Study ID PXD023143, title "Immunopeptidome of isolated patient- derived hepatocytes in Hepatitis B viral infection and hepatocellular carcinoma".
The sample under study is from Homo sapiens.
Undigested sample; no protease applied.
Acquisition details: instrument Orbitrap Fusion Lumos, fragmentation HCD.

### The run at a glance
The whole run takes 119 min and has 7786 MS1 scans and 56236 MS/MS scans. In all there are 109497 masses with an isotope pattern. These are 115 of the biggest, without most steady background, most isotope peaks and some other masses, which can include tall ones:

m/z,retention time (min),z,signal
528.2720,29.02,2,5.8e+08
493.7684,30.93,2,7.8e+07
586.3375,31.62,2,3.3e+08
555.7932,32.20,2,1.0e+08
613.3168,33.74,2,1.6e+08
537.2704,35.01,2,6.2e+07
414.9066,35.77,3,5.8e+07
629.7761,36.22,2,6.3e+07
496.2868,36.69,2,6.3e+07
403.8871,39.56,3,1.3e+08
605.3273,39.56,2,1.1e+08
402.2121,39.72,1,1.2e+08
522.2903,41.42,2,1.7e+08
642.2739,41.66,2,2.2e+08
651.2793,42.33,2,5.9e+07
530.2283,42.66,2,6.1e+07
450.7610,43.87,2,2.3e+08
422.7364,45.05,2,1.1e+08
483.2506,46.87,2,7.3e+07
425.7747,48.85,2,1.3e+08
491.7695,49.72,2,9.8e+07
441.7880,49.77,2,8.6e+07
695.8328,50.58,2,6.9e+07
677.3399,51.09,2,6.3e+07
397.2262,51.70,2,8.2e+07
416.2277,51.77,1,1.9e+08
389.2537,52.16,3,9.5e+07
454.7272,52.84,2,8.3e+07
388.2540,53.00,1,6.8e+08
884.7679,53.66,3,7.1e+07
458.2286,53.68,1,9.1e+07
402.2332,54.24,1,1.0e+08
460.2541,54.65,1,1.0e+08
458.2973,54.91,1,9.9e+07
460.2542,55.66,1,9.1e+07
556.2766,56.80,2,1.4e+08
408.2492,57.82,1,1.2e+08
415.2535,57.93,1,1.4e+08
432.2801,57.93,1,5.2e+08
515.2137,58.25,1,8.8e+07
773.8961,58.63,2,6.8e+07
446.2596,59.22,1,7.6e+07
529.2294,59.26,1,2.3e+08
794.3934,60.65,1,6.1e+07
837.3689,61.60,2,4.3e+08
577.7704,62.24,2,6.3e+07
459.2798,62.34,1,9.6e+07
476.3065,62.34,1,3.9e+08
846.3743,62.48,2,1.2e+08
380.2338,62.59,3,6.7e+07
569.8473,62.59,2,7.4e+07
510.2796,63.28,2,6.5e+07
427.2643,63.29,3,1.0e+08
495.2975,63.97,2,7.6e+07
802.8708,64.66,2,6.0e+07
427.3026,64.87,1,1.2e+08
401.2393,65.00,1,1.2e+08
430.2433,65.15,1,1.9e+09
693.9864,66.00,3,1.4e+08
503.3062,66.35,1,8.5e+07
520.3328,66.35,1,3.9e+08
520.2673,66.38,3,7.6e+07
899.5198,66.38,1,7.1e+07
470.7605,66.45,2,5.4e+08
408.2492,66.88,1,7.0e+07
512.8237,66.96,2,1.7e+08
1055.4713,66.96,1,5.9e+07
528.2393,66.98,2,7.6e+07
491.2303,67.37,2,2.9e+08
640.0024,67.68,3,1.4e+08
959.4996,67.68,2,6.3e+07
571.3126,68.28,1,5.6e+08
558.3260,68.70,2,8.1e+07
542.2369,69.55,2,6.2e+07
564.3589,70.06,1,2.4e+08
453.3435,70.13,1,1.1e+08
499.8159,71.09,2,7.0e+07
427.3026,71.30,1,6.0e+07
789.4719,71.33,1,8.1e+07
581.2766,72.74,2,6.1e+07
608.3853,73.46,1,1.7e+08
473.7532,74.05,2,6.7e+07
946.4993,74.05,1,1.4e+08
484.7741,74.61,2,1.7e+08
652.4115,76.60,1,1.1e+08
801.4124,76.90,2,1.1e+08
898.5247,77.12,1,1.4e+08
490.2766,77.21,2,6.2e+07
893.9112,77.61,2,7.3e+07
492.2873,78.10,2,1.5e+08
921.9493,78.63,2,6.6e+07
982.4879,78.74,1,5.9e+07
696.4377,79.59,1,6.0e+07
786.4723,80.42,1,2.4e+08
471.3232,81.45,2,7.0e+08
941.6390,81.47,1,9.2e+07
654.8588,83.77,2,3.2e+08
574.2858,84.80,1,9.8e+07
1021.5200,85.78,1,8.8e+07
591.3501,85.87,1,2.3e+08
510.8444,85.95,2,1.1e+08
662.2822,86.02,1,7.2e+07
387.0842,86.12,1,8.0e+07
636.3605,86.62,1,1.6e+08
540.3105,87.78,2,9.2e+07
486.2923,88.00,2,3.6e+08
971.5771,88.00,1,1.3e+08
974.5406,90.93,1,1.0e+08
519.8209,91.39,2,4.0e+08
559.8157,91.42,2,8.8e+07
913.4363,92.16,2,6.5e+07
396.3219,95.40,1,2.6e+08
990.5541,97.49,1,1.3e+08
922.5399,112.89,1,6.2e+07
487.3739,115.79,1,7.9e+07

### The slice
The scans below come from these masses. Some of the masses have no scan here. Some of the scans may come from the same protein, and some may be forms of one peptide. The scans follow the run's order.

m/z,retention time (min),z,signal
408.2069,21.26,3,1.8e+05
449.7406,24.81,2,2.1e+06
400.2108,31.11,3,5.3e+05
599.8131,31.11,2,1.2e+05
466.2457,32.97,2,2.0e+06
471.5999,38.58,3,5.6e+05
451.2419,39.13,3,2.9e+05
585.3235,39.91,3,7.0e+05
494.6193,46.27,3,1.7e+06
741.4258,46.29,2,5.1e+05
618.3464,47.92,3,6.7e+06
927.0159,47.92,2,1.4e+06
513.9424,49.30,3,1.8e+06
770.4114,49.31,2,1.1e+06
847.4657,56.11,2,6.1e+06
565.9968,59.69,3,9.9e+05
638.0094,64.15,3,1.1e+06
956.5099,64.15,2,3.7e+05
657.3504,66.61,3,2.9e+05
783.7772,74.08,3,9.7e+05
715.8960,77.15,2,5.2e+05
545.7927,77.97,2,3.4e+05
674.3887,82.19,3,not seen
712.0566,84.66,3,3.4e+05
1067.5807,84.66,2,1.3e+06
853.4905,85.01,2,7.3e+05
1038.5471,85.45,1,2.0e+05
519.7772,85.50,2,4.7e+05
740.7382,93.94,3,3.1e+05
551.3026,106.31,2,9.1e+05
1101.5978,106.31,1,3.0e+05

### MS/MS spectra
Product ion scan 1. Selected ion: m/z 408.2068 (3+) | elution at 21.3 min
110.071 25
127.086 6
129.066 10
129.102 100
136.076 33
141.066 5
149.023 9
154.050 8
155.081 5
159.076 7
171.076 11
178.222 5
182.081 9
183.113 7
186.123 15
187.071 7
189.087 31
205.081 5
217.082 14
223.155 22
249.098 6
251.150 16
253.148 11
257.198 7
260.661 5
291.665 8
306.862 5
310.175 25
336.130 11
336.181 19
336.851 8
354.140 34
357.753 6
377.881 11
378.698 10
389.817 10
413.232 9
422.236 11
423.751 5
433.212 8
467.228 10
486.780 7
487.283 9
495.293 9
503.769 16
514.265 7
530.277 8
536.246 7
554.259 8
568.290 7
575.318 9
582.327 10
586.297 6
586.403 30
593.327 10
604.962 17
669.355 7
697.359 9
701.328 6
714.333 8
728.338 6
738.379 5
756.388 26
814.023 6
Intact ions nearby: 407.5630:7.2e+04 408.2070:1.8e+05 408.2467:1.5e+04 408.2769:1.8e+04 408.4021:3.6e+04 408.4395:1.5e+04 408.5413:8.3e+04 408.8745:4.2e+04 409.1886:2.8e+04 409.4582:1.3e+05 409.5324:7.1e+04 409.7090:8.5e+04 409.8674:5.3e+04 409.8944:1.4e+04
Peak labels:
182.081,y1
310.175,y2
495.293,y4
582.327,y5
291.665,y5^2
669.355,y6
756.388,y7
378.698,y7^2
503.769,y9^2
336.181,y9^3
568.290,y10^2
217.082,b2
354.140,b3
467.228,b4
554.259,b5
738.379,y7-H2O
336.130,b3-H2O
536.246,b5-H2O
189.087,a2
110.071,imm. H
136.076,imm. Y
Call: SEHISSSGKKY, 99%
Protein: WW domain-containing adapter protein with coiled-coil (WAC, Q9BTA9)

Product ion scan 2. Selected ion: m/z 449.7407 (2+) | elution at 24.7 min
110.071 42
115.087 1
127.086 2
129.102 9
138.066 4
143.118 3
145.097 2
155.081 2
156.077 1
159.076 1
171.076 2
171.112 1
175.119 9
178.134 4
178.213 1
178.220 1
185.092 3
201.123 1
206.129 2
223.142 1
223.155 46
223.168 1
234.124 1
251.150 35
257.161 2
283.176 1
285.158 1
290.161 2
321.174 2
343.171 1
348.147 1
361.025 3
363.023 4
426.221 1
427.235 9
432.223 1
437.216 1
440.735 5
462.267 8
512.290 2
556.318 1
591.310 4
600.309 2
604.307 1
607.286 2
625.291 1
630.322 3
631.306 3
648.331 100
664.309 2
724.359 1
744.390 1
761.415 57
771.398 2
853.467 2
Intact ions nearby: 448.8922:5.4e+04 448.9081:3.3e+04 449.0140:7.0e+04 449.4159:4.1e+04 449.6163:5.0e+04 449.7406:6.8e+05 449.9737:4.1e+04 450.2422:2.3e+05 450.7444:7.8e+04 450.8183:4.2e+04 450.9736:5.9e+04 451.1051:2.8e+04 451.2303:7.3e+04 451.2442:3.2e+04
Peak labels:
175.119,y1
462.267,y4
591.310,y5
648.331,y6
761.415,y7
251.150,b2
437.216,b4
625.291,b6
724.359,b7
257.161,y2-NH3
630.322,y6-H2O
631.306,y6-NH3
744.390,y7-NH3
290.161,b3-H2O
607.286,b6-H2O
223.155,a2
440.735,precursor-H2O^2
143.118,int. LG-CO
171.112,int. LG
201.123,int. TV
110.071,imm. H
Call: HLGESTVR, 99%
Protein: ATP synthase F(1) complex subunit beta, mitochondrial (ATP5F1B, P06576)

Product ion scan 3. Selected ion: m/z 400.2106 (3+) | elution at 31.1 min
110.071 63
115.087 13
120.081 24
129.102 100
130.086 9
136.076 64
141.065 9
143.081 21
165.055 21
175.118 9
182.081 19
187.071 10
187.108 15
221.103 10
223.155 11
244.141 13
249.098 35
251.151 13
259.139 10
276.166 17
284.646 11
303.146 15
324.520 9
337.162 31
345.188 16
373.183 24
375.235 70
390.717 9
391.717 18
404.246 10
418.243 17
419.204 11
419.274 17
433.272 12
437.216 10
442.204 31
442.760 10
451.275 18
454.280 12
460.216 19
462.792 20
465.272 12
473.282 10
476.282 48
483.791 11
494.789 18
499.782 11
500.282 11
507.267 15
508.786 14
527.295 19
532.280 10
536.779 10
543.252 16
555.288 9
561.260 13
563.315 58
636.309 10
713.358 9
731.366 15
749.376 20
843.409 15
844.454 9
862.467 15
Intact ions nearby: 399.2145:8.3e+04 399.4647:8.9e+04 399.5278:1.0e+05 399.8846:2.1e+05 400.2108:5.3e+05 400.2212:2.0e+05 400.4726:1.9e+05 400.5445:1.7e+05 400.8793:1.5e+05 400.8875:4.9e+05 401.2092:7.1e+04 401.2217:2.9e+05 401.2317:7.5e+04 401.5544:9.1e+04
Peak labels:
276.166,y2
375.235,y3
476.282,y4
563.315,y5
749.376,y7
862.467,y8
337.162,b3
507.267,b5
636.309,b6
259.139,y2-NH3
731.366,y7-H2O
844.454,y8-H2O
555.288,y10-H2O^2
437.216,int. HLGE
110.071,imm. H
Call: AQHLGESTVRT, 99%
Protein: ATP synthase F(1) complex subunit beta, mitochondrial (ATP5F1B, P06576)

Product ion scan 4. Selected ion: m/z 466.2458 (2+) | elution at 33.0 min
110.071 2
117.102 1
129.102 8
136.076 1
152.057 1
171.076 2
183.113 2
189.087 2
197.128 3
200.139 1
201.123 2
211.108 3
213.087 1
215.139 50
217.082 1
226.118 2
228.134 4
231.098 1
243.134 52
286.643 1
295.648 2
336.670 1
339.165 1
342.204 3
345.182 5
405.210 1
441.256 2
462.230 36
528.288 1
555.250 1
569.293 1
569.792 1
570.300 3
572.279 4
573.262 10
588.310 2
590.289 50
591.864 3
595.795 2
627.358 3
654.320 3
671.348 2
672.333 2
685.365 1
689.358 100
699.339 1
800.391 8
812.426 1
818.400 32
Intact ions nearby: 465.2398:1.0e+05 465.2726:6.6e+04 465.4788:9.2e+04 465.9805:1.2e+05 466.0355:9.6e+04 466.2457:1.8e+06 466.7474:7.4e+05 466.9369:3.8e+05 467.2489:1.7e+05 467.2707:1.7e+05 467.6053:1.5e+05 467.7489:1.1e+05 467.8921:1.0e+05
Peak labels:
405.210,y3
462.230,y4
590.289,y5
295.648,y5^2
689.358,y6
345.182,y6^2
818.400,y7
243.134,b2
342.204,b3
812.426,b7
231.098,y2-H2O
572.279,y5-H2O
573.262,y5-NH3
286.643,y5-H2O^2
671.348,y6-H2O
672.333,y6-NH3
336.670,y6-NH3^2
800.391,y7-H2O
215.139,a2
200.139,int. VQ-CO
228.134,int. VQ
441.256,int. VQGR
Call: LEVQGRET, 99%
Protein: ATP synthase F(1) complex subunit beta, mitochondrial (ATP5F1B, P06576)

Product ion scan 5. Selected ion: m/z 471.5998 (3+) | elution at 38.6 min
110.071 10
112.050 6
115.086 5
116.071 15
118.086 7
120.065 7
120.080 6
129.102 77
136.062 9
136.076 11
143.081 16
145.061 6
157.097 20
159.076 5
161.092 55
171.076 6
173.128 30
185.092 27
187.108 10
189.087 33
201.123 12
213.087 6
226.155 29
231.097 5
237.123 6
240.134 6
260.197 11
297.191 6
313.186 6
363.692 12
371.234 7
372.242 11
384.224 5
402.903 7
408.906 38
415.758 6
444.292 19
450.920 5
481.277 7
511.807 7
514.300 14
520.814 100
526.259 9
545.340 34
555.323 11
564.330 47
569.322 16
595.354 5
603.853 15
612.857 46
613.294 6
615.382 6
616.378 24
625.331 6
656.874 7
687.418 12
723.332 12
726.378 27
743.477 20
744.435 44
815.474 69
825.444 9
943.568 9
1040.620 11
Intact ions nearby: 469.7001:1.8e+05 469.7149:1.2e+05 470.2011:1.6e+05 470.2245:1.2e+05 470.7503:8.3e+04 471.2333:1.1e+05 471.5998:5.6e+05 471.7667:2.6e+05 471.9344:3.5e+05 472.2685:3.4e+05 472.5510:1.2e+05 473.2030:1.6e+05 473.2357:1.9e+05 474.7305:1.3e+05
Peak labels:
118.086,y1
444.292,y4
545.340,y5
616.378,y6
687.418,y7
744.435,y8
815.474,y9
943.568,y10
1040.620,y11
520.814,y11^2
564.330,y12^2
612.857,y13^2
408.906,y13^3
189.087,b2
726.378,b8
363.692,b8^2
511.807,y11-H2O^2
555.323,y12-H2O^2
603.853,y13-H2O^2
171.076,b2-H2O
161.092,a2
115.086,int. AA-CO
143.081,int. AA
157.097,int. SP-CO
159.076,int. TG
185.092,int. SP
226.155,int. PK
297.191,int. PKA
313.186,int. SPK
384.224,int. SPKA
481.277,int. PSPKA
Call: TSPSPKAGAATGRIV, 99%
Protein: ATP synthase F(1) complex subunit beta, mitochondrial (ATP5F1B, P06576)

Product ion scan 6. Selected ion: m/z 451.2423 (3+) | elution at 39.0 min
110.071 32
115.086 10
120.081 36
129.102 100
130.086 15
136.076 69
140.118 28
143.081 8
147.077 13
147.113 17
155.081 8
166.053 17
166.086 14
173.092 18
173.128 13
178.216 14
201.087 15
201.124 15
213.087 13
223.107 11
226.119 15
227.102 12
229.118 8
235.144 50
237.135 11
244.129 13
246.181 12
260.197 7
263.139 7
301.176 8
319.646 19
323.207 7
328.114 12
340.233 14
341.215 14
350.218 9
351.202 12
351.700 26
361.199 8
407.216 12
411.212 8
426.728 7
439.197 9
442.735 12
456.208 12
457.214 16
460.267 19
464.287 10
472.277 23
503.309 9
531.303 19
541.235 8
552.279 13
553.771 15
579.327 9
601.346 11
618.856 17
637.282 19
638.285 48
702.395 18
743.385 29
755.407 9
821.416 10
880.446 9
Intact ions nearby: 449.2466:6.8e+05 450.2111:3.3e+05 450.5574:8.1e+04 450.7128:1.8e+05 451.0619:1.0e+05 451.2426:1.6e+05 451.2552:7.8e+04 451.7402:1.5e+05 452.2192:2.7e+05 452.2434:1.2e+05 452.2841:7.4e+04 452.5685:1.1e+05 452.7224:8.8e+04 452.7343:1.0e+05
Peak labels:
147.113,y1
246.181,y2
472.277,y4
821.416,y7
411.212,y7^2
361.199,b3
460.267,b4
531.303,b5
743.385,b7
880.446,b8
553.771,b10^2
129.102,y1-H2O
130.086,y1-NH3
503.309,a5
110.071,imm. H
120.081,imm. F
Call: RFGVAPDHPEVK, 99%
Protein: NADPH:adrenodoxin oxidoreductase, mitochondrial (FDXR, P22570)
Probable second peptide in the scan: AETHIKGF, charge 2, m/z 451.74; its peaks: y1 166.086, b2 201.087, y2 223.107, y3 351.202, b4 439.197, y4 464.287, b5 552.279, y5 601.346, y6 702.395

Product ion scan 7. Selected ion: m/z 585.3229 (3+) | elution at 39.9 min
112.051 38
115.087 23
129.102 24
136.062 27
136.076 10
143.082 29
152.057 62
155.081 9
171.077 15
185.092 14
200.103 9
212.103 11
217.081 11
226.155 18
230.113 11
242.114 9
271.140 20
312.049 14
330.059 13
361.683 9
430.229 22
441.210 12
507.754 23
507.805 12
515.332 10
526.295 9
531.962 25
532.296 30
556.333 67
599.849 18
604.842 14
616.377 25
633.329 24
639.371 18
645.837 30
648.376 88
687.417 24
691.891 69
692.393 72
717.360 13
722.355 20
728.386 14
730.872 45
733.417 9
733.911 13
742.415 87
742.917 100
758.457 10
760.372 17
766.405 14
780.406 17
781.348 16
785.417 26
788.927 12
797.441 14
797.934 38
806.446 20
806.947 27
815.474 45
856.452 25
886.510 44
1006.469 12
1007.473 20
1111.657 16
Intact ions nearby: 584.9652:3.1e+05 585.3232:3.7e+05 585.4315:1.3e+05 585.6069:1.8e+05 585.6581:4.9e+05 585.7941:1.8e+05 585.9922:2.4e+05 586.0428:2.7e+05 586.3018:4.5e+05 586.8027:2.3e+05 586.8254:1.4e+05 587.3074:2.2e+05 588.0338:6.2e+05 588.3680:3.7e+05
Peak labels:
515.332,y5
616.377,y6
687.417,y7
758.457,y8
815.474,y9
886.510,y10
507.805,y11^2
1111.657,y12
556.333,y12^2
599.849,y13^2
648.376,y14^2
691.891,y15^2
742.415,y16^2
806.446,y17^2
143.082,b2
271.140,b3
639.371,y14-H2O^2
733.417,y16-H2O^2
797.441,y17-H2O^2
797.934,y17-NH3^2
441.210,b5-H2O
115.087,a2
185.092,int. SP
200.103,int. AQ
212.103,int. QT-H2O
226.155,int. PK
230.113,int. QT
692.393,y15^2 iso1
742.917,y16^2 iso1
806.947,y17^2 iso1
Call: AAQTSPSPKAGAATGRIVA, 99%
Protein: ATP synthase F(1) complex subunit beta, mitochondrial (ATP5F1B, P06576)

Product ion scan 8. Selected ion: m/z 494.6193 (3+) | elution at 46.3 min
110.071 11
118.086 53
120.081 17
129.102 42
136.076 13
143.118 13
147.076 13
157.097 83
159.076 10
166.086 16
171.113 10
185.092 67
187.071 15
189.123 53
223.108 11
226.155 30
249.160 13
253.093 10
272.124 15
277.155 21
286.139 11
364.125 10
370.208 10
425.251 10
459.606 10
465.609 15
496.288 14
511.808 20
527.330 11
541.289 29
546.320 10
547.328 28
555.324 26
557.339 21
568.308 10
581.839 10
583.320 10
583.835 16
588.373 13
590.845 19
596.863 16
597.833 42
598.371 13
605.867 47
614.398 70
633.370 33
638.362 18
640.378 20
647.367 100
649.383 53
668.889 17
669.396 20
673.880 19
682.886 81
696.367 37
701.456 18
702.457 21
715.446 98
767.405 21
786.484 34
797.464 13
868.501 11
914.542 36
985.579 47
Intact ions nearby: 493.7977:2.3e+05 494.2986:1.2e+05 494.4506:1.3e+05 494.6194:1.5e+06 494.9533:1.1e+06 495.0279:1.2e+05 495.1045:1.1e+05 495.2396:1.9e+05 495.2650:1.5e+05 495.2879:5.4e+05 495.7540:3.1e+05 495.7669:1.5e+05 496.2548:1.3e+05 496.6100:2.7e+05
Peak labels:
118.086,y1
189.123,y2
614.398,y6
715.446,y7
786.484,y8
914.542,y10
985.579,y11
557.339,y12^2
605.867,y13^2
649.383,y14^2
465.609,y15^3
185.092,b2
272.124,b3
568.308,b6
696.367,b8
767.405,b9
541.289,b12^2
597.833,b13^2
647.367,b14^2
682.886,b15^2
171.113,y2-H2O
596.863,y13-H2O^2
640.378,y14-H2O^2
638.362,b14-H2O^2
673.880,b15-H2O^2
157.097,a2
159.076,int. TG
226.155,int. PK
425.251,int. PKAGA
496.288,int. PKAGAA
Call: SPSPKAGAATGRIVAV, 99%
Protein: ATP synthase F(1) complex subunit beta, mitochondrial (ATP5F1B, P06576)

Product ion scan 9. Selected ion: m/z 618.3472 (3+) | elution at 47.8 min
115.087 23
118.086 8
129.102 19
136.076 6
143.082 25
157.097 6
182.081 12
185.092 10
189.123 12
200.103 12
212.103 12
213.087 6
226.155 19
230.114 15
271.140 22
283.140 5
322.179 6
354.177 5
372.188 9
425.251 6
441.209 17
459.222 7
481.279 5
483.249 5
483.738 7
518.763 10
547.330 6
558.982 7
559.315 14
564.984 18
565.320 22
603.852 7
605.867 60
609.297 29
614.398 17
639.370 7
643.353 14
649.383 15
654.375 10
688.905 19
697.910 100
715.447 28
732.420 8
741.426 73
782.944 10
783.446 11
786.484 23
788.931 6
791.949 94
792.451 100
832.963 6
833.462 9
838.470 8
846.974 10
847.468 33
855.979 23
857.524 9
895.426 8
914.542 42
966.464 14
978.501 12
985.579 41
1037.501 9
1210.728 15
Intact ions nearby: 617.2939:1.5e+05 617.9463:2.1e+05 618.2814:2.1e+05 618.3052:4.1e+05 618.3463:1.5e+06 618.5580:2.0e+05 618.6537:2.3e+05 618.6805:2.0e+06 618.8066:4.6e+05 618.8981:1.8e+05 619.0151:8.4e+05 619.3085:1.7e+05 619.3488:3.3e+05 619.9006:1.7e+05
Compared with scan 7, the neutral mass is about 99.07 Da heavier. Shared peaks include that scan's b2 and b3. Moved by the same mass: scan 7's y5 to 614.398 (y6 here), y6 to 715.447 (y7 here), y7 to 786.484 (y8 here), y8 to 857.524 (y9 here), y9 to 914.542 (y10 here).
Peak labels:
118.086,y1
189.123,y2
614.398,y6
715.447,y7
786.484,y8
857.524,y9
914.542,y10
985.579,y11
1210.728,y13
605.867,y13^2
649.383,y14^2
697.910,y15^2
741.426,y16^2
791.949,y17^2
855.979,y18^2
143.082,b2
271.140,b3
372.188,b4
459.222,b5
832.963,b18^2
688.905,y15-H2O^2
732.420,y16-H2O^2
782.944,y17-H2O^2
846.974,y18-H2O^2
847.468,y18-NH3^2
354.177,b4-H2O
441.209,b5-H2O
978.501,b11-H2O
115.087,a2
157.097,int. SP-CO
185.092,int. SP
200.103,int. AQ
212.103,int. QT-H2O
226.155,int. PK
230.114,int. QT
425.251,int. PKAGA
481.279,int. PSPKA
783.446,y17-H2O^2 iso1
792.451,y17^2 iso1
833.462,b18^2 iso1
Call: AAQTSPSPKAGAATGRIVAV, 99%
Protein: ATP synthase F(1) complex subunit beta, mitochondrial (ATP5F1B, P06576)

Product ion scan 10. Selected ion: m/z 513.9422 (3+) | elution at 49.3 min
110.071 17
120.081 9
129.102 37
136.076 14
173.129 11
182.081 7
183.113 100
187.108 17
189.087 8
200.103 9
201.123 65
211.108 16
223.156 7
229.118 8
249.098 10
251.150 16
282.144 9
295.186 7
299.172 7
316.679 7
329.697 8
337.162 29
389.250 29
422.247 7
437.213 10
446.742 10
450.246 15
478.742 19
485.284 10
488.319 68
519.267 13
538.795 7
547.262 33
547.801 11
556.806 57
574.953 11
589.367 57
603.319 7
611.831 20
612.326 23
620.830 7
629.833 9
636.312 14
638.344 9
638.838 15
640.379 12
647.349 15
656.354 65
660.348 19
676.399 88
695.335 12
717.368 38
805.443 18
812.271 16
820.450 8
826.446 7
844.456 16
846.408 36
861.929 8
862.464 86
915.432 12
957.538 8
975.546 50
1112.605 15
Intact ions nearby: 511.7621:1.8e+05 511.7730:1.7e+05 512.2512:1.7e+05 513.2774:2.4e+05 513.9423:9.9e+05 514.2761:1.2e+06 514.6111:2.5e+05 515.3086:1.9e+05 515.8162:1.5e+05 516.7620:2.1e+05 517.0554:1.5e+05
Peak labels:
389.250,y3
488.319,y4
589.367,y5
295.186,y5^2
676.399,y6
805.443,y7
862.464,y8
975.546,y9
1112.605,y10
556.806,y10^2
620.830,y11^2
656.354,y12^2
229.118,b2
329.697,y6-H2O^2
844.456,y8-H2O
957.538,y9-H2O
547.801,y10-H2O^2
611.831,y11-H2O^2
612.326,y11-NH3^2
647.349,y12-H2O^2
211.108,b2-H2O
282.144,b3-H2O
547.262,b5-H2O
660.348,b6-H2O
717.368,b7-H2O
846.408,b8-H2O
201.123,a2
189.087,int. ST
200.103,int. AQ
223.156,int. HL-CO
251.150,int. HL
299.172,int. VAQ
337.162,int. AQH
437.213,int. HLGE
450.246,int. AQHL
110.071,imm. H
Call: EVAQHLGESTVRTI, 99%
Protein: ATP synthase F(1) complex subunit beta, mitochondrial (ATP5F1B, P06576)

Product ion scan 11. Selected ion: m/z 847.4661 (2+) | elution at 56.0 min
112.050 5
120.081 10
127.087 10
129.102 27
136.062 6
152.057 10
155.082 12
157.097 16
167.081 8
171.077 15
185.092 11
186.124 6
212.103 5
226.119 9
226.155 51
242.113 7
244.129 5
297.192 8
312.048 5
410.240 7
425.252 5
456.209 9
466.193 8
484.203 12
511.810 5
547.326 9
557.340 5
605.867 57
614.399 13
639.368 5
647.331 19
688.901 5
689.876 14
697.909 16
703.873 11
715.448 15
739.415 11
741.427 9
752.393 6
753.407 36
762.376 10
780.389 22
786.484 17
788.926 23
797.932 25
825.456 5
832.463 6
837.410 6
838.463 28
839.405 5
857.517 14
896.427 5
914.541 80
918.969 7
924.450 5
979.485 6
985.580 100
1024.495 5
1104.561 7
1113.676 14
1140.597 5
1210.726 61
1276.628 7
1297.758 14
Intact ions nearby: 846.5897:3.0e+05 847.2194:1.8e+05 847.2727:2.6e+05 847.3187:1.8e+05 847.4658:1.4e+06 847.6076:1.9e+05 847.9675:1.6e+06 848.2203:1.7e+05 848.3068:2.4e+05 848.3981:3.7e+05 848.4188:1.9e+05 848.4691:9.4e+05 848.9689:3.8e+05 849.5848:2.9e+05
Compared with scan 9, this peptide measures about 159.10 Da lighter. Shared peaks include scan 9's y8, y9, y10, y11, y13, y13^2, y15^2 and y16^2. Shifted by that mass, divided by the ion's charge: that scan's b18^2 to 753.407 (b16^2 here).
Peak labels:
614.399,y6
715.448,y7
786.484,y8
857.517,y9
914.541,y10
985.580,y11
1113.676,y12
557.340,y12^2
1210.726,y13
605.867,y13^2
1297.758,y14
697.909,y15^2
741.427,y16^2
484.203,b5
780.389,b8
837.410,b9
979.485,b11
647.331,b14^2
703.873,b15^2
753.407,b16^2
788.926,b17^2
688.901,y15-H2O^2
466.193,b5-H2O
762.376,b8-H2O
1276.628,b14-NH3
185.092,a2
456.209,a5
752.393,a8
838.463,precursor-H2O^2
226.119,int. AAT-H2O
226.155,int. PK
244.129,int. AAT
297.192,int. PKA
410.240,int. PSPK
425.252,int. PKAGA
Call: (pyro)-QTSPSPKAGAATGRIVAV, 99%
Protein: ATP synthase F(1) complex subunit beta, mitochondrial (ATP5F1B, P06576)

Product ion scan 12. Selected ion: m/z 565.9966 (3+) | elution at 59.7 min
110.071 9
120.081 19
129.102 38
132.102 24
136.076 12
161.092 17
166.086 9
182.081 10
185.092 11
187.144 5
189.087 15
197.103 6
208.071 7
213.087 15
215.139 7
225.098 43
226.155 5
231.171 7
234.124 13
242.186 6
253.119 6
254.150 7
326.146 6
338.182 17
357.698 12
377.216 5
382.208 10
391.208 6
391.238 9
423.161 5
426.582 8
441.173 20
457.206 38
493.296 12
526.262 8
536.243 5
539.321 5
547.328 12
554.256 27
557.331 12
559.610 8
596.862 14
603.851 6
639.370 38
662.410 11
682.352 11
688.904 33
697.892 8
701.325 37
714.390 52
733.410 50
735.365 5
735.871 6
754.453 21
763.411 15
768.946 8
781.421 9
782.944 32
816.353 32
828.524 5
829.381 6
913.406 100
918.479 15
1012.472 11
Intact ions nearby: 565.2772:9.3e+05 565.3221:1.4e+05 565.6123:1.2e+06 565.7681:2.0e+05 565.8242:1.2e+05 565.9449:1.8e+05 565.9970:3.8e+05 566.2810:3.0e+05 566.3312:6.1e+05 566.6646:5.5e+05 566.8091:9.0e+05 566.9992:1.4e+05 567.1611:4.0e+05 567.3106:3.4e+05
Compared with scan 5, this peptide measures about 283.19 Da heavier. Recurring here: that scan's b2. Moved by the same mass, divided by the ion's charge: scan 5's y5 to 828.524 (y8 here), y11^2 to 662.410 (y14^2 here), y13^2 to 754.453 (y16^2 here).
Peak labels:
132.102,y1
231.171,y2
828.524,y8
662.410,y14^2
754.453,y16^2
189.087,b2
697.892,b15^2
733.410,b16^2
782.944,b17^2
161.092,a2
Call: TSPSPKAGAATGRIVAVI, 90%
Protein: ATP synthase F(1) complex subunit beta, mitochondrial (ATP5F1B, P06576)
Probable second peptide in the scan: SHTDIKVPDFSEYR, charge 3, m/z 565.28; its peaks: b2 225.098, b3 326.146, y2 338.182, b4 441.173, b5 554.256, b6 682.352, y5 701.325, b7 781.421, y6 816.353, y7 913.406, y8 1012.472

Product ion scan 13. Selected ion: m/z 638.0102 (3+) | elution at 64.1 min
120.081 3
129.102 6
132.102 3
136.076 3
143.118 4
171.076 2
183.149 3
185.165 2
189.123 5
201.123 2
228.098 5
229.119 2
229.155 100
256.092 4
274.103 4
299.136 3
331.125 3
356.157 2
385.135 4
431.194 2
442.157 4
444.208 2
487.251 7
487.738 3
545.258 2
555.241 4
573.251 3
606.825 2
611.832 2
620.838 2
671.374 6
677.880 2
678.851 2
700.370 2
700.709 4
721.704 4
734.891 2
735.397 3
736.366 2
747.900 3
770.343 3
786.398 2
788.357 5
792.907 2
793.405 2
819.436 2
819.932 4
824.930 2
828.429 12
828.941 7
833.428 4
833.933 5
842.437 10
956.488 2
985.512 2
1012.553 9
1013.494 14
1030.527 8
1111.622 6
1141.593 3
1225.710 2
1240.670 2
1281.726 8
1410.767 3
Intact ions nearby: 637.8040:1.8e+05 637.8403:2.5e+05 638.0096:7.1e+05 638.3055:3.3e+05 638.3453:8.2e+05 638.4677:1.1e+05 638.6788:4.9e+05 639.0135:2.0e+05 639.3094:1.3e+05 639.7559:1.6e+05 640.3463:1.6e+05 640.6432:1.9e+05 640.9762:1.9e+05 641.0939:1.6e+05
Peak labels:
132.102,y1
229.155,y2
274.103,b3
573.251,b6
1013.494,b10
1141.593,b11
1240.670,b12
620.838,b12^2
734.891,b14^2
842.437,b17^2
256.092,b3-H2O
385.135,b4-H2O
442.157,b5-H2O
555.241,b6-H2O
611.832,b12-H2O^2
833.428,b17-H2O^2
545.258,a6
985.512,a10
201.123,int. LD-CO
229.119,int. LD
331.125,int. DSGA
735.397,b14^2 iso1
833.933,b17-H2O^2 iso1
Call: DGTEGLVRGQKVLDSGAPI, 99%
Protein: ATP synthase F(1) complex subunit beta, mitochondrial (ATP5F1B, P06576)

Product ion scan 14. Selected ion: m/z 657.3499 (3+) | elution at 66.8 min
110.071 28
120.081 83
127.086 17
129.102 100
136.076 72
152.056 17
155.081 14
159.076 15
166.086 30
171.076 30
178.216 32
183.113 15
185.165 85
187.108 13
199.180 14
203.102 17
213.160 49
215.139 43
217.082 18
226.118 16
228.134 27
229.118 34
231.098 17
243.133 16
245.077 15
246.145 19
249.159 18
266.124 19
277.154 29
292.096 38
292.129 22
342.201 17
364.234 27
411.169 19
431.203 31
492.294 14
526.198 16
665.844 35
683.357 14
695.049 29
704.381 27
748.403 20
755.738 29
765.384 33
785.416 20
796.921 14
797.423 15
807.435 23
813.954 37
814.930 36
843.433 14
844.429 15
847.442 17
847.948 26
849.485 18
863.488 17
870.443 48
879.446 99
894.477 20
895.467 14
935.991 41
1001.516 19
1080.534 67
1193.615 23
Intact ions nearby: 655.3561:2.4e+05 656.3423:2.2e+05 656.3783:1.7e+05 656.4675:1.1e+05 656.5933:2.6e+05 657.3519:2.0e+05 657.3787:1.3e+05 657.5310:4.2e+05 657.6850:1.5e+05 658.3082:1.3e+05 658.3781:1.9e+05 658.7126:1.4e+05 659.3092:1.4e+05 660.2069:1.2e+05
Peak labels:
807.435,y7
894.477,y8
1080.534,y10
1193.615,y11
665.844,y12^2
765.384,y14^2
814.930,y15^2
879.446,y16^2
935.991,y17^2
213.160,b2
342.201,b3
847.442,y16-CH4SO^2
870.443,y16-H2O^2
185.165,a2
110.071,imm. H
847.948,y16-CH4SO^2 iso1
Call: VLEVAQHLGESTVRTIAM(ox), 99%
Protein: ATP synthase F(1) complex subunit beta, mitochondrial (ATP5F1B, P06576)

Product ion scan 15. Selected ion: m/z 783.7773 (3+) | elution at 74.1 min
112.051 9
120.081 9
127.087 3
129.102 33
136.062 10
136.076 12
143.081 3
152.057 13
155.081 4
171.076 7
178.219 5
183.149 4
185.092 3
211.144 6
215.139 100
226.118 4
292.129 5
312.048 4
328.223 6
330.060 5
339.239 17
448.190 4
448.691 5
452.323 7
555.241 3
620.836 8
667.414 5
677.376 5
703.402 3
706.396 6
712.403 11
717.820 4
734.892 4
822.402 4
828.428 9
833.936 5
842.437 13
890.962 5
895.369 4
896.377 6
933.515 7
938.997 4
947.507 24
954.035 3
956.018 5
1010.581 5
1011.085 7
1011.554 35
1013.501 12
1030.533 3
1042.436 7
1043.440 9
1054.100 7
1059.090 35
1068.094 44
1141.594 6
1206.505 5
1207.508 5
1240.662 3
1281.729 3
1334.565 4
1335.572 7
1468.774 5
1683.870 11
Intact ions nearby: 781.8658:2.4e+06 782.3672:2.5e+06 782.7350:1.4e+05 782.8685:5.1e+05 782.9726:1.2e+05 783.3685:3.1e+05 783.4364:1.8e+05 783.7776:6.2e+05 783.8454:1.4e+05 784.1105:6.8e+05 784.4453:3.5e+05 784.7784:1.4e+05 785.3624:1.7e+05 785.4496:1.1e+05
Against scan 13, this peptide measures about 437.30 Da heavier. Shared peaks include that scan's b10, b11, b12, b12^2, b14^2 and b17^2.
Peak labels:
215.139,y2
328.223,y3
828.428,b8
1013.501,b10
1141.594,b11
1240.662,b12
620.836,b12^2
677.376,b13^2
1468.774,b14
734.892,b14^2
1683.870,b17
842.437,b17^2
890.962,b18^2
947.507,b19^2
1011.554,b20^2
1068.094,b21^2
555.241,b6-H2O
938.997,b19-NH3^2
1059.090,b21-H2O^2
183.149,int. PI-CO
211.144,int. PI
226.118,int. GAP
339.239,int. PIK
452.323,int. PIKI
Call: DGTEGLVRGQKVLDSGAPIKIPV, 99%
Protein: ATP synthase F(1) complex subunit beta, mitochondrial (ATP5F1B, P06576)

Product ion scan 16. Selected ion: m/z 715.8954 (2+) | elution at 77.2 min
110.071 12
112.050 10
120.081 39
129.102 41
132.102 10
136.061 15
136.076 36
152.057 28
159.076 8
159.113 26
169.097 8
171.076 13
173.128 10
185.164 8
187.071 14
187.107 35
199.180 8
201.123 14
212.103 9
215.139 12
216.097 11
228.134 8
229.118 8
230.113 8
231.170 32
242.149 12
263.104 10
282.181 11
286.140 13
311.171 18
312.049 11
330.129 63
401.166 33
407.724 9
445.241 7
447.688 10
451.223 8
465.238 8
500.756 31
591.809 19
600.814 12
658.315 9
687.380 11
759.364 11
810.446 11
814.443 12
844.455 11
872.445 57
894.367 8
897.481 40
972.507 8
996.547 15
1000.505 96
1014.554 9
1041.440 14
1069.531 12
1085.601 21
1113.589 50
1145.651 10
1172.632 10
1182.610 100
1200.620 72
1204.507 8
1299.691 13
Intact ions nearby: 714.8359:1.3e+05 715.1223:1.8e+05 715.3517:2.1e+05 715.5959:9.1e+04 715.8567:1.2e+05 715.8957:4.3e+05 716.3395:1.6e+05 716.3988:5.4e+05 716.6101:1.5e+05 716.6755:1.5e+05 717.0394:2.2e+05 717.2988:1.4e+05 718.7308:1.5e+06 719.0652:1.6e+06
Peak labels:
132.102,y1
231.170,y2
1145.651,y10
187.071,b2
286.140,b3
658.315,b6
759.364,b7
872.445,b8
1000.505,b9
500.756,b9^2
1113.589,b10
1200.620,b11
600.814,b11^2
1299.691,b12
1182.610,b11-H2O
591.809,b11-H2O^2
159.076,a2
844.455,a8
972.507,a9
1085.601,a10
1172.632,a11
159.113,int. VS-CO
169.097,int. VS-H2O
173.128,int. LS-CO
187.107,int. VS
201.123,int. LS
215.139,int. TL
242.149,int. LQ
Call: ADVSERTLQLSVL, 99%
Protein: Mitoregulin (MTLN, Q8NCU8)

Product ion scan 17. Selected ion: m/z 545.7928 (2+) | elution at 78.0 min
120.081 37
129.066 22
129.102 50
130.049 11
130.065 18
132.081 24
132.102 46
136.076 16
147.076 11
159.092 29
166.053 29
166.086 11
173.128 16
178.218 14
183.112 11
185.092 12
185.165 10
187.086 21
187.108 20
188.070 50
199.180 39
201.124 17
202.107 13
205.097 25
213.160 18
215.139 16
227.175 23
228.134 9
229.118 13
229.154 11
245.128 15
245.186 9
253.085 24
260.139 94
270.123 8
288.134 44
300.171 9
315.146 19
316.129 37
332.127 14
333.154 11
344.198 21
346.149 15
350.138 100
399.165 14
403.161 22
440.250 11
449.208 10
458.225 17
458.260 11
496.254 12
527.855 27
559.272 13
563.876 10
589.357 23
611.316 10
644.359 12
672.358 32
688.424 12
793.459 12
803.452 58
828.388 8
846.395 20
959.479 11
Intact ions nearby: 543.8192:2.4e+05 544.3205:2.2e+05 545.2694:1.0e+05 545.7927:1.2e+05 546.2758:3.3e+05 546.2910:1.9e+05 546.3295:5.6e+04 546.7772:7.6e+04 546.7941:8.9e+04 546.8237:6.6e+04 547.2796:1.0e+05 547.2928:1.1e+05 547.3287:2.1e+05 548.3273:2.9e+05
Peak labels:
132.102,y1
245.186,y2
589.357,y5
688.424,y6
803.452,y7
288.134,b2
403.161,b3
846.395,b7
959.479,b8
227.175,y2-H2O
270.123,b2-H2O
828.388,b7-H2O
260.139,a2
458.225,int. DVKD
458.260,int. KDTL
159.092,imm. W
Call: TWDVKDTLL, 85%; anything else, 15%
Protein: Haloacid dehalogenase-like hydrolase domain-containing protein 3 (HDHD3, Q9BSH5)

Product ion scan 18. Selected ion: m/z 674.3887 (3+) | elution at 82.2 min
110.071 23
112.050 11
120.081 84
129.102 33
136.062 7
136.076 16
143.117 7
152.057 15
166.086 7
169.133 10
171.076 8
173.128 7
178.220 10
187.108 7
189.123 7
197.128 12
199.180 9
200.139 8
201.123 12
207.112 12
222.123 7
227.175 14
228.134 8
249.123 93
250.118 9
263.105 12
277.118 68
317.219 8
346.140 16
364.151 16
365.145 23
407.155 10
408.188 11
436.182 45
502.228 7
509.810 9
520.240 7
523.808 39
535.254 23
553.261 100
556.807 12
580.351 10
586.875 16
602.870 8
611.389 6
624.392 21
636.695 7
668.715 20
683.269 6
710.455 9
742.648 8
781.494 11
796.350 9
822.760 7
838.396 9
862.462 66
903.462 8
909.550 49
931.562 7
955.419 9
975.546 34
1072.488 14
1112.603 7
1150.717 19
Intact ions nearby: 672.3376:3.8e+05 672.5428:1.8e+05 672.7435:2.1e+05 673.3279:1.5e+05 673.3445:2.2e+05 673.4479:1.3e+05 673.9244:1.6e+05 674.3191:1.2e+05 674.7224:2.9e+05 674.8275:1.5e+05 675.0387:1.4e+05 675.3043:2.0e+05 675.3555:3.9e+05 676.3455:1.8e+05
Against scan 10, this peptide measures about 481.34 Da heavier. The peaks in common include that scan's y8, y9, y10 and y10^2. Shifted by that mass: that scan's b2 to 710.455 (b6 here).
Peak labels:
862.462,y8
975.546,y9
1112.603,y10
556.807,y10^2
611.389,b5
710.455,b6
781.494,b7
909.550,b8
523.808,b9^2
580.351,b10^2
668.715,precursor-NH3^3
110.071,imm. H
Call: RLVLEVAQHLGESTVRTI, 90%
Protein: ATP synthase F(1) complex subunit beta, mitochondrial (ATP5F1B, P06576)

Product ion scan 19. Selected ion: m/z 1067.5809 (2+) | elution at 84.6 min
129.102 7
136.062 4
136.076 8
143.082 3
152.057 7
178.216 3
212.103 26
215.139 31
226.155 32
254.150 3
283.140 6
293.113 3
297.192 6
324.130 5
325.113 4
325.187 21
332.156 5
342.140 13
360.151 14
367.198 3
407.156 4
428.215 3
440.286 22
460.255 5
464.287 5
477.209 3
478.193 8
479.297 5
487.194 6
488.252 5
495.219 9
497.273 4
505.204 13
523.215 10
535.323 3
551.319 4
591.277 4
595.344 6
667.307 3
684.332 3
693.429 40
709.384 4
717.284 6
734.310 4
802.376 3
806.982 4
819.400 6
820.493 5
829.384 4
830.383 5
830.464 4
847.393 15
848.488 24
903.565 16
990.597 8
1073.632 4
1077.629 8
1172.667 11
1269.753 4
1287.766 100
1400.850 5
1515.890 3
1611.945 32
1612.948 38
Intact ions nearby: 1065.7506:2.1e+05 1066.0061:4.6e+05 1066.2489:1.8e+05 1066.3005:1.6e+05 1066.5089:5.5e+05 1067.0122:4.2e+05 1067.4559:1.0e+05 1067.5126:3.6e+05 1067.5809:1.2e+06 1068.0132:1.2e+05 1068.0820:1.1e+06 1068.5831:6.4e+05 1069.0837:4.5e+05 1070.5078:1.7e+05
Peak labels:
215.139,y2
440.286,y4
693.429,y7
903.565,y9
990.597,y10
1077.629,y11
1287.766,y13
1400.850,y14
1611.945,y16
360.151,b5
523.215,b6
734.310,b8
847.393,b9
1269.753,y13-H2O
342.140,b5-H2O
505.204,b6-H2O
717.284,b8-NH3
829.384,b9-H2O
332.156,a5
495.219,a6
819.400,a9
212.103,int. PN
226.155,int. PK
254.150,int. PGV
325.187,int. PNI
464.287,int. PLPGV
479.297,int. PGVPK
488.252,int. YPNI
535.323,int. PNIPL
595.344,int. PLSSPL
136.076,imm. Y
1612.948,y16 iso1
Call: SSGGAYPNIPLSSPLPGVPKPV, 90%
Protein: Mitochondrial-processing peptidase subunit alpha (PMPCA, Q10713)

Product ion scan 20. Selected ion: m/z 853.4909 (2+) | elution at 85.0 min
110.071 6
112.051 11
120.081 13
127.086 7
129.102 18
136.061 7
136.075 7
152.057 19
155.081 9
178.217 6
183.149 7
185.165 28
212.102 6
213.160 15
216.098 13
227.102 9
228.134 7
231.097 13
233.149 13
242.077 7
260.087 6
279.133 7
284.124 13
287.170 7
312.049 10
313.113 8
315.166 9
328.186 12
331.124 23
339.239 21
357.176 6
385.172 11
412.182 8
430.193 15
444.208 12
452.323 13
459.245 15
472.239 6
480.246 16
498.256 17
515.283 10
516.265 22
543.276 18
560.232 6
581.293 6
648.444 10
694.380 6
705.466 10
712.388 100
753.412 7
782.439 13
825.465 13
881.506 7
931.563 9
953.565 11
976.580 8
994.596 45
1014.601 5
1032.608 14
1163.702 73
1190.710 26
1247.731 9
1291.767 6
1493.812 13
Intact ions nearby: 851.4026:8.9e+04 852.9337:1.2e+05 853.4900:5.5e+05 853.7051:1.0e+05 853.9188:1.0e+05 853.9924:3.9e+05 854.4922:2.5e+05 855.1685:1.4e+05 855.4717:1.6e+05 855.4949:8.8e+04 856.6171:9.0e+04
Peak labels:
233.149,y2
459.245,y4
516.265,y5
712.388,y7
825.465,y8
953.565,y9
1163.702,y11
1291.767,y13
1493.812,y15
213.160,b2
328.186,b3
472.239,b5
543.276,b6
753.412,b8
881.506,b9
994.596,b10
1190.710,b12
1247.731,b13
498.256,y5-H2O
694.380,y7-H2O
976.580,b10-H2O
185.165,a2
515.283,a6
127.086,int. GP-CO
155.081,int. GP
216.098,int. SGA
227.102,int. PE
231.097,int. ET
242.077,int. DSG-H2O
260.087,int. DSG
284.124,int. GPE
331.124,int. DSGA
339.239,int. PIK
385.172,int. GPET
452.323,int. PIKI
480.246,int. PVGPE
581.293,int. PVGPET
648.444,int. PIKIPV
Call: VLDSGAPIKIPVGPETL, 99%
Protein: ATP synthase F(1) complex subunit beta, mitochondrial (ATP5F1B, P06576)

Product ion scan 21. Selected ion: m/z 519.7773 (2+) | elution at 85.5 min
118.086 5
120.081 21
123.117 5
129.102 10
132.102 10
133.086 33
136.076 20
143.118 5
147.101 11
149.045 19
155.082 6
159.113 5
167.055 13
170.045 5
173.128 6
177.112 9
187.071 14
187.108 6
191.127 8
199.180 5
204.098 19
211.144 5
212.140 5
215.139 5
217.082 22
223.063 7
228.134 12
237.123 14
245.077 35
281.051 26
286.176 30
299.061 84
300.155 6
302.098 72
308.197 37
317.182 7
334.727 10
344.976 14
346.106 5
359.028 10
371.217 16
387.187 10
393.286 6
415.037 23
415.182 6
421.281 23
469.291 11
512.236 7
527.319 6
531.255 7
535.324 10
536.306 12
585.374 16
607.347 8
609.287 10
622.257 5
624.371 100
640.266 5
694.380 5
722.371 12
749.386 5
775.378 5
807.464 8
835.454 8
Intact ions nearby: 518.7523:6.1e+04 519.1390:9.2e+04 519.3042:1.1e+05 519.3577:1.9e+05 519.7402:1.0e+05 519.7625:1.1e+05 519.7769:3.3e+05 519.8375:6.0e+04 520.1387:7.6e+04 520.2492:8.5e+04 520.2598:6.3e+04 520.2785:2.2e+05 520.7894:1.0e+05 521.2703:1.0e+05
Peak labels:
204.098,y2
317.182,y3
527.319,y5
624.371,y6
245.077,b2
302.098,b3
415.182,b4
512.236,b5
609.287,b6
722.371,b7
835.454,b8
187.071,y2-NH3
300.155,y3-NH3
607.347,y6-NH3
217.082,a2
387.187,a4
694.380,a7
807.464,a8
308.197,int. LPP
421.281,int. LPPI
535.324,int. PPILN
Call: DEGLPPILNA, 99%
Protein: ATP synthase F(1) complex subunit beta, mitochondrial (ATP5F1B, P06576)

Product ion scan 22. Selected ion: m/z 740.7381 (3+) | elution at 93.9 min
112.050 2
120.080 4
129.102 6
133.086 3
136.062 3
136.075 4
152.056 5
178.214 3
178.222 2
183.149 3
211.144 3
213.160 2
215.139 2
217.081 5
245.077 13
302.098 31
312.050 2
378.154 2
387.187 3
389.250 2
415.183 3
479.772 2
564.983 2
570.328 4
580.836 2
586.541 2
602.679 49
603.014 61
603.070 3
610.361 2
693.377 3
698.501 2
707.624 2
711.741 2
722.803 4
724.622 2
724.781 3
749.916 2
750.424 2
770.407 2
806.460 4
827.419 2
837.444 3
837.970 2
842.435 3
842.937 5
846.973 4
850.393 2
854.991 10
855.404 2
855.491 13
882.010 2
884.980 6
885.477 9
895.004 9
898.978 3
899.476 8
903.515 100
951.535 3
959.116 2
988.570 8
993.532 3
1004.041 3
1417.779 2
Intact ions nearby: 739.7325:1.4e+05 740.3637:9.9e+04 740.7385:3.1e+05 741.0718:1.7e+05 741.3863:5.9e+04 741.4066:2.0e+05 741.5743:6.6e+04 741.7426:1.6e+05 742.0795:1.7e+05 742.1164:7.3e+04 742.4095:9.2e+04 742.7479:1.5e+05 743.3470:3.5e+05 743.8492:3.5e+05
Relative to scan 21, the neutral mass is about 1181.65 Da heavier. The peaks in common include that scan's b2, b3 and b4.
Peak labels:
389.250,y3
479.772,y8^2
693.377,y12^2
749.916,y13^2
806.460,y14^2
854.991,y15^2
903.515,y16^2
988.570,y18^2
245.077,b2
302.098,b3
415.183,b4
895.004,y16-NH3^2
951.535,y17-NH3^2
217.081,a2
387.187,a4
183.149,int. LP-CO
211.144,int. LP
750.424,y13^2 iso1
855.491,y15^2 iso1
Call: DEGLPPILNALEVQGRETRL, 90%
Protein: ATP synthase F(1) complex subunit beta, mitochondrial (ATP5F1B, P06576)

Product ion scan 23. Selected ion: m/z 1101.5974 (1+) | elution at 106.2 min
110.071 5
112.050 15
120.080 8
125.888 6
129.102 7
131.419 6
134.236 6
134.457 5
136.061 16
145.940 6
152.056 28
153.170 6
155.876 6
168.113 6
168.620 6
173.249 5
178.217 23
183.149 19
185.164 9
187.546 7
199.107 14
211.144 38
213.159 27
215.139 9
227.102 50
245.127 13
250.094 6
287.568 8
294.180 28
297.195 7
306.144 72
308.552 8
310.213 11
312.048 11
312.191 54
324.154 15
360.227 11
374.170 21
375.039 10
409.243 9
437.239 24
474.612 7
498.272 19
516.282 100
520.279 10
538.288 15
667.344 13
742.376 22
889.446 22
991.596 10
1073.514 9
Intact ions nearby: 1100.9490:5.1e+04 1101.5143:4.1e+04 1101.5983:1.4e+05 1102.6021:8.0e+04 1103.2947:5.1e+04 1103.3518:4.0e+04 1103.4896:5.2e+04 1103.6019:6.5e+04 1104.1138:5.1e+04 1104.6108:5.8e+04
Peak labels:
306.144,y2
516.282,y4
742.376,y6
889.446,y7
213.159,b2
360.227,b3
498.272,y4-H2O
185.164,a2
294.180,int. PLT-H2O
312.191,int. PLT
324.154,int. PEP
374.170,int. FPE
437.239,int. PEPL
538.288,int. PEPLT
120.080,imm. F
Call: VLFPEPLTW, 99%
Protein: Monoacylglycerol lipase ABHD2 (ABHD2, P08910)

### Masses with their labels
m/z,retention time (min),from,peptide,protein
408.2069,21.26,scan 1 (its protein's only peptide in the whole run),SEHISSSGKKY,WAC (rests on one peptide)
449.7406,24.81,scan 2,HLGESTVR,ATP5F1B
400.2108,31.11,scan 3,AQHLGESTVRT,ATP5F1B
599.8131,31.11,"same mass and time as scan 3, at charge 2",AQHLGESTVRT,ATP5F1B
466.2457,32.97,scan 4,LEVQGRET,ATP5F1B
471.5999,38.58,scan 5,TSPSPKAGAATGRIV,ATP5F1B
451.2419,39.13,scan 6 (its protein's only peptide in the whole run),RFGVAPDHPEVK,FDXR (rests on one peptide)
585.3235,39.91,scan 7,AAQTSPSPKAGAATGRIVA,ATP5F1B
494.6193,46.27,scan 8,SPSPKAGAATGRIVAV,ATP5F1B
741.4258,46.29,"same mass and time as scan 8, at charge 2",SPSPKAGAATGRIVAV,ATP5F1B
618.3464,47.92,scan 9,AAQTSPSPKAGAATGRIVAV,ATP5F1B
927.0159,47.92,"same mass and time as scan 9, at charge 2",AAQTSPSPKAGAATGRIVAV,ATP5F1B
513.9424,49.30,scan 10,EVAQHLGESTVRTI,ATP5F1B
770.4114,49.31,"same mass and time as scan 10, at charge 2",EVAQHLGESTVRTI,ATP5F1B
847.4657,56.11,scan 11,(pyro)-QTSPSPKAGAATGRIVAV,ATP5F1B
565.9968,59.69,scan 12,TSPSPKAGAATGRIVAVI,ATP5F1B
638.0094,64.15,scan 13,DGTEGLVRGQKVLDSGAPI,ATP5F1B
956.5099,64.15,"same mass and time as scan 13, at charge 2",DGTEGLVRGQKVLDSGAPI,ATP5F1B
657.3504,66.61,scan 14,VLEVAQHLGESTVRTIAM(ox),ATP5F1B
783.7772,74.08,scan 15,DGTEGLVRGQKVLDSGAPIKIPV,ATP5F1B
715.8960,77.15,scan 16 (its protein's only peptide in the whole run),ADVSERTLQLSVL,MTLN (rests on one peptide)
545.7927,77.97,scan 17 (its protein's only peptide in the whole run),TWDVKDTLL,HDHD3 (rests on one peptide)
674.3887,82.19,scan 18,RLVLEVAQHLGESTVRTI,ATP5F1B
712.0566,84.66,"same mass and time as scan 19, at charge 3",SSGGAYPNIPLSSPLPGVPKPV,PMPCA
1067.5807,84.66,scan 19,SSGGAYPNIPLSSPLPGVPKPV,PMPCA
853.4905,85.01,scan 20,VLDSGAPIKIPVGPETL,ATP5F1B
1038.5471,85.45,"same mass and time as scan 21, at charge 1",DEGLPPILNA,ATP5F1B
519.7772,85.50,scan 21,DEGLPPILNA,ATP5F1B
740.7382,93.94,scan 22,DEGLPPILNALEVQGRETRL,ATP5F1B
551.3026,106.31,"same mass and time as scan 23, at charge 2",VLFPEPLTW,ABHD2
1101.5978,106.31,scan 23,VLFPEPLTW,ABHD2

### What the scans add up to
- Scans 2, 3, 4, 5, 7, 8, 9, 10, 11, 12, 13, 14, 15, 18, 20, 21 and 22: 17 peptides of ATP synthase F(1) complex subunit beta, mitochondrial (ATP5F1B, P06576). These scans cover residues 47-67 and 76-141 of its 529 residues.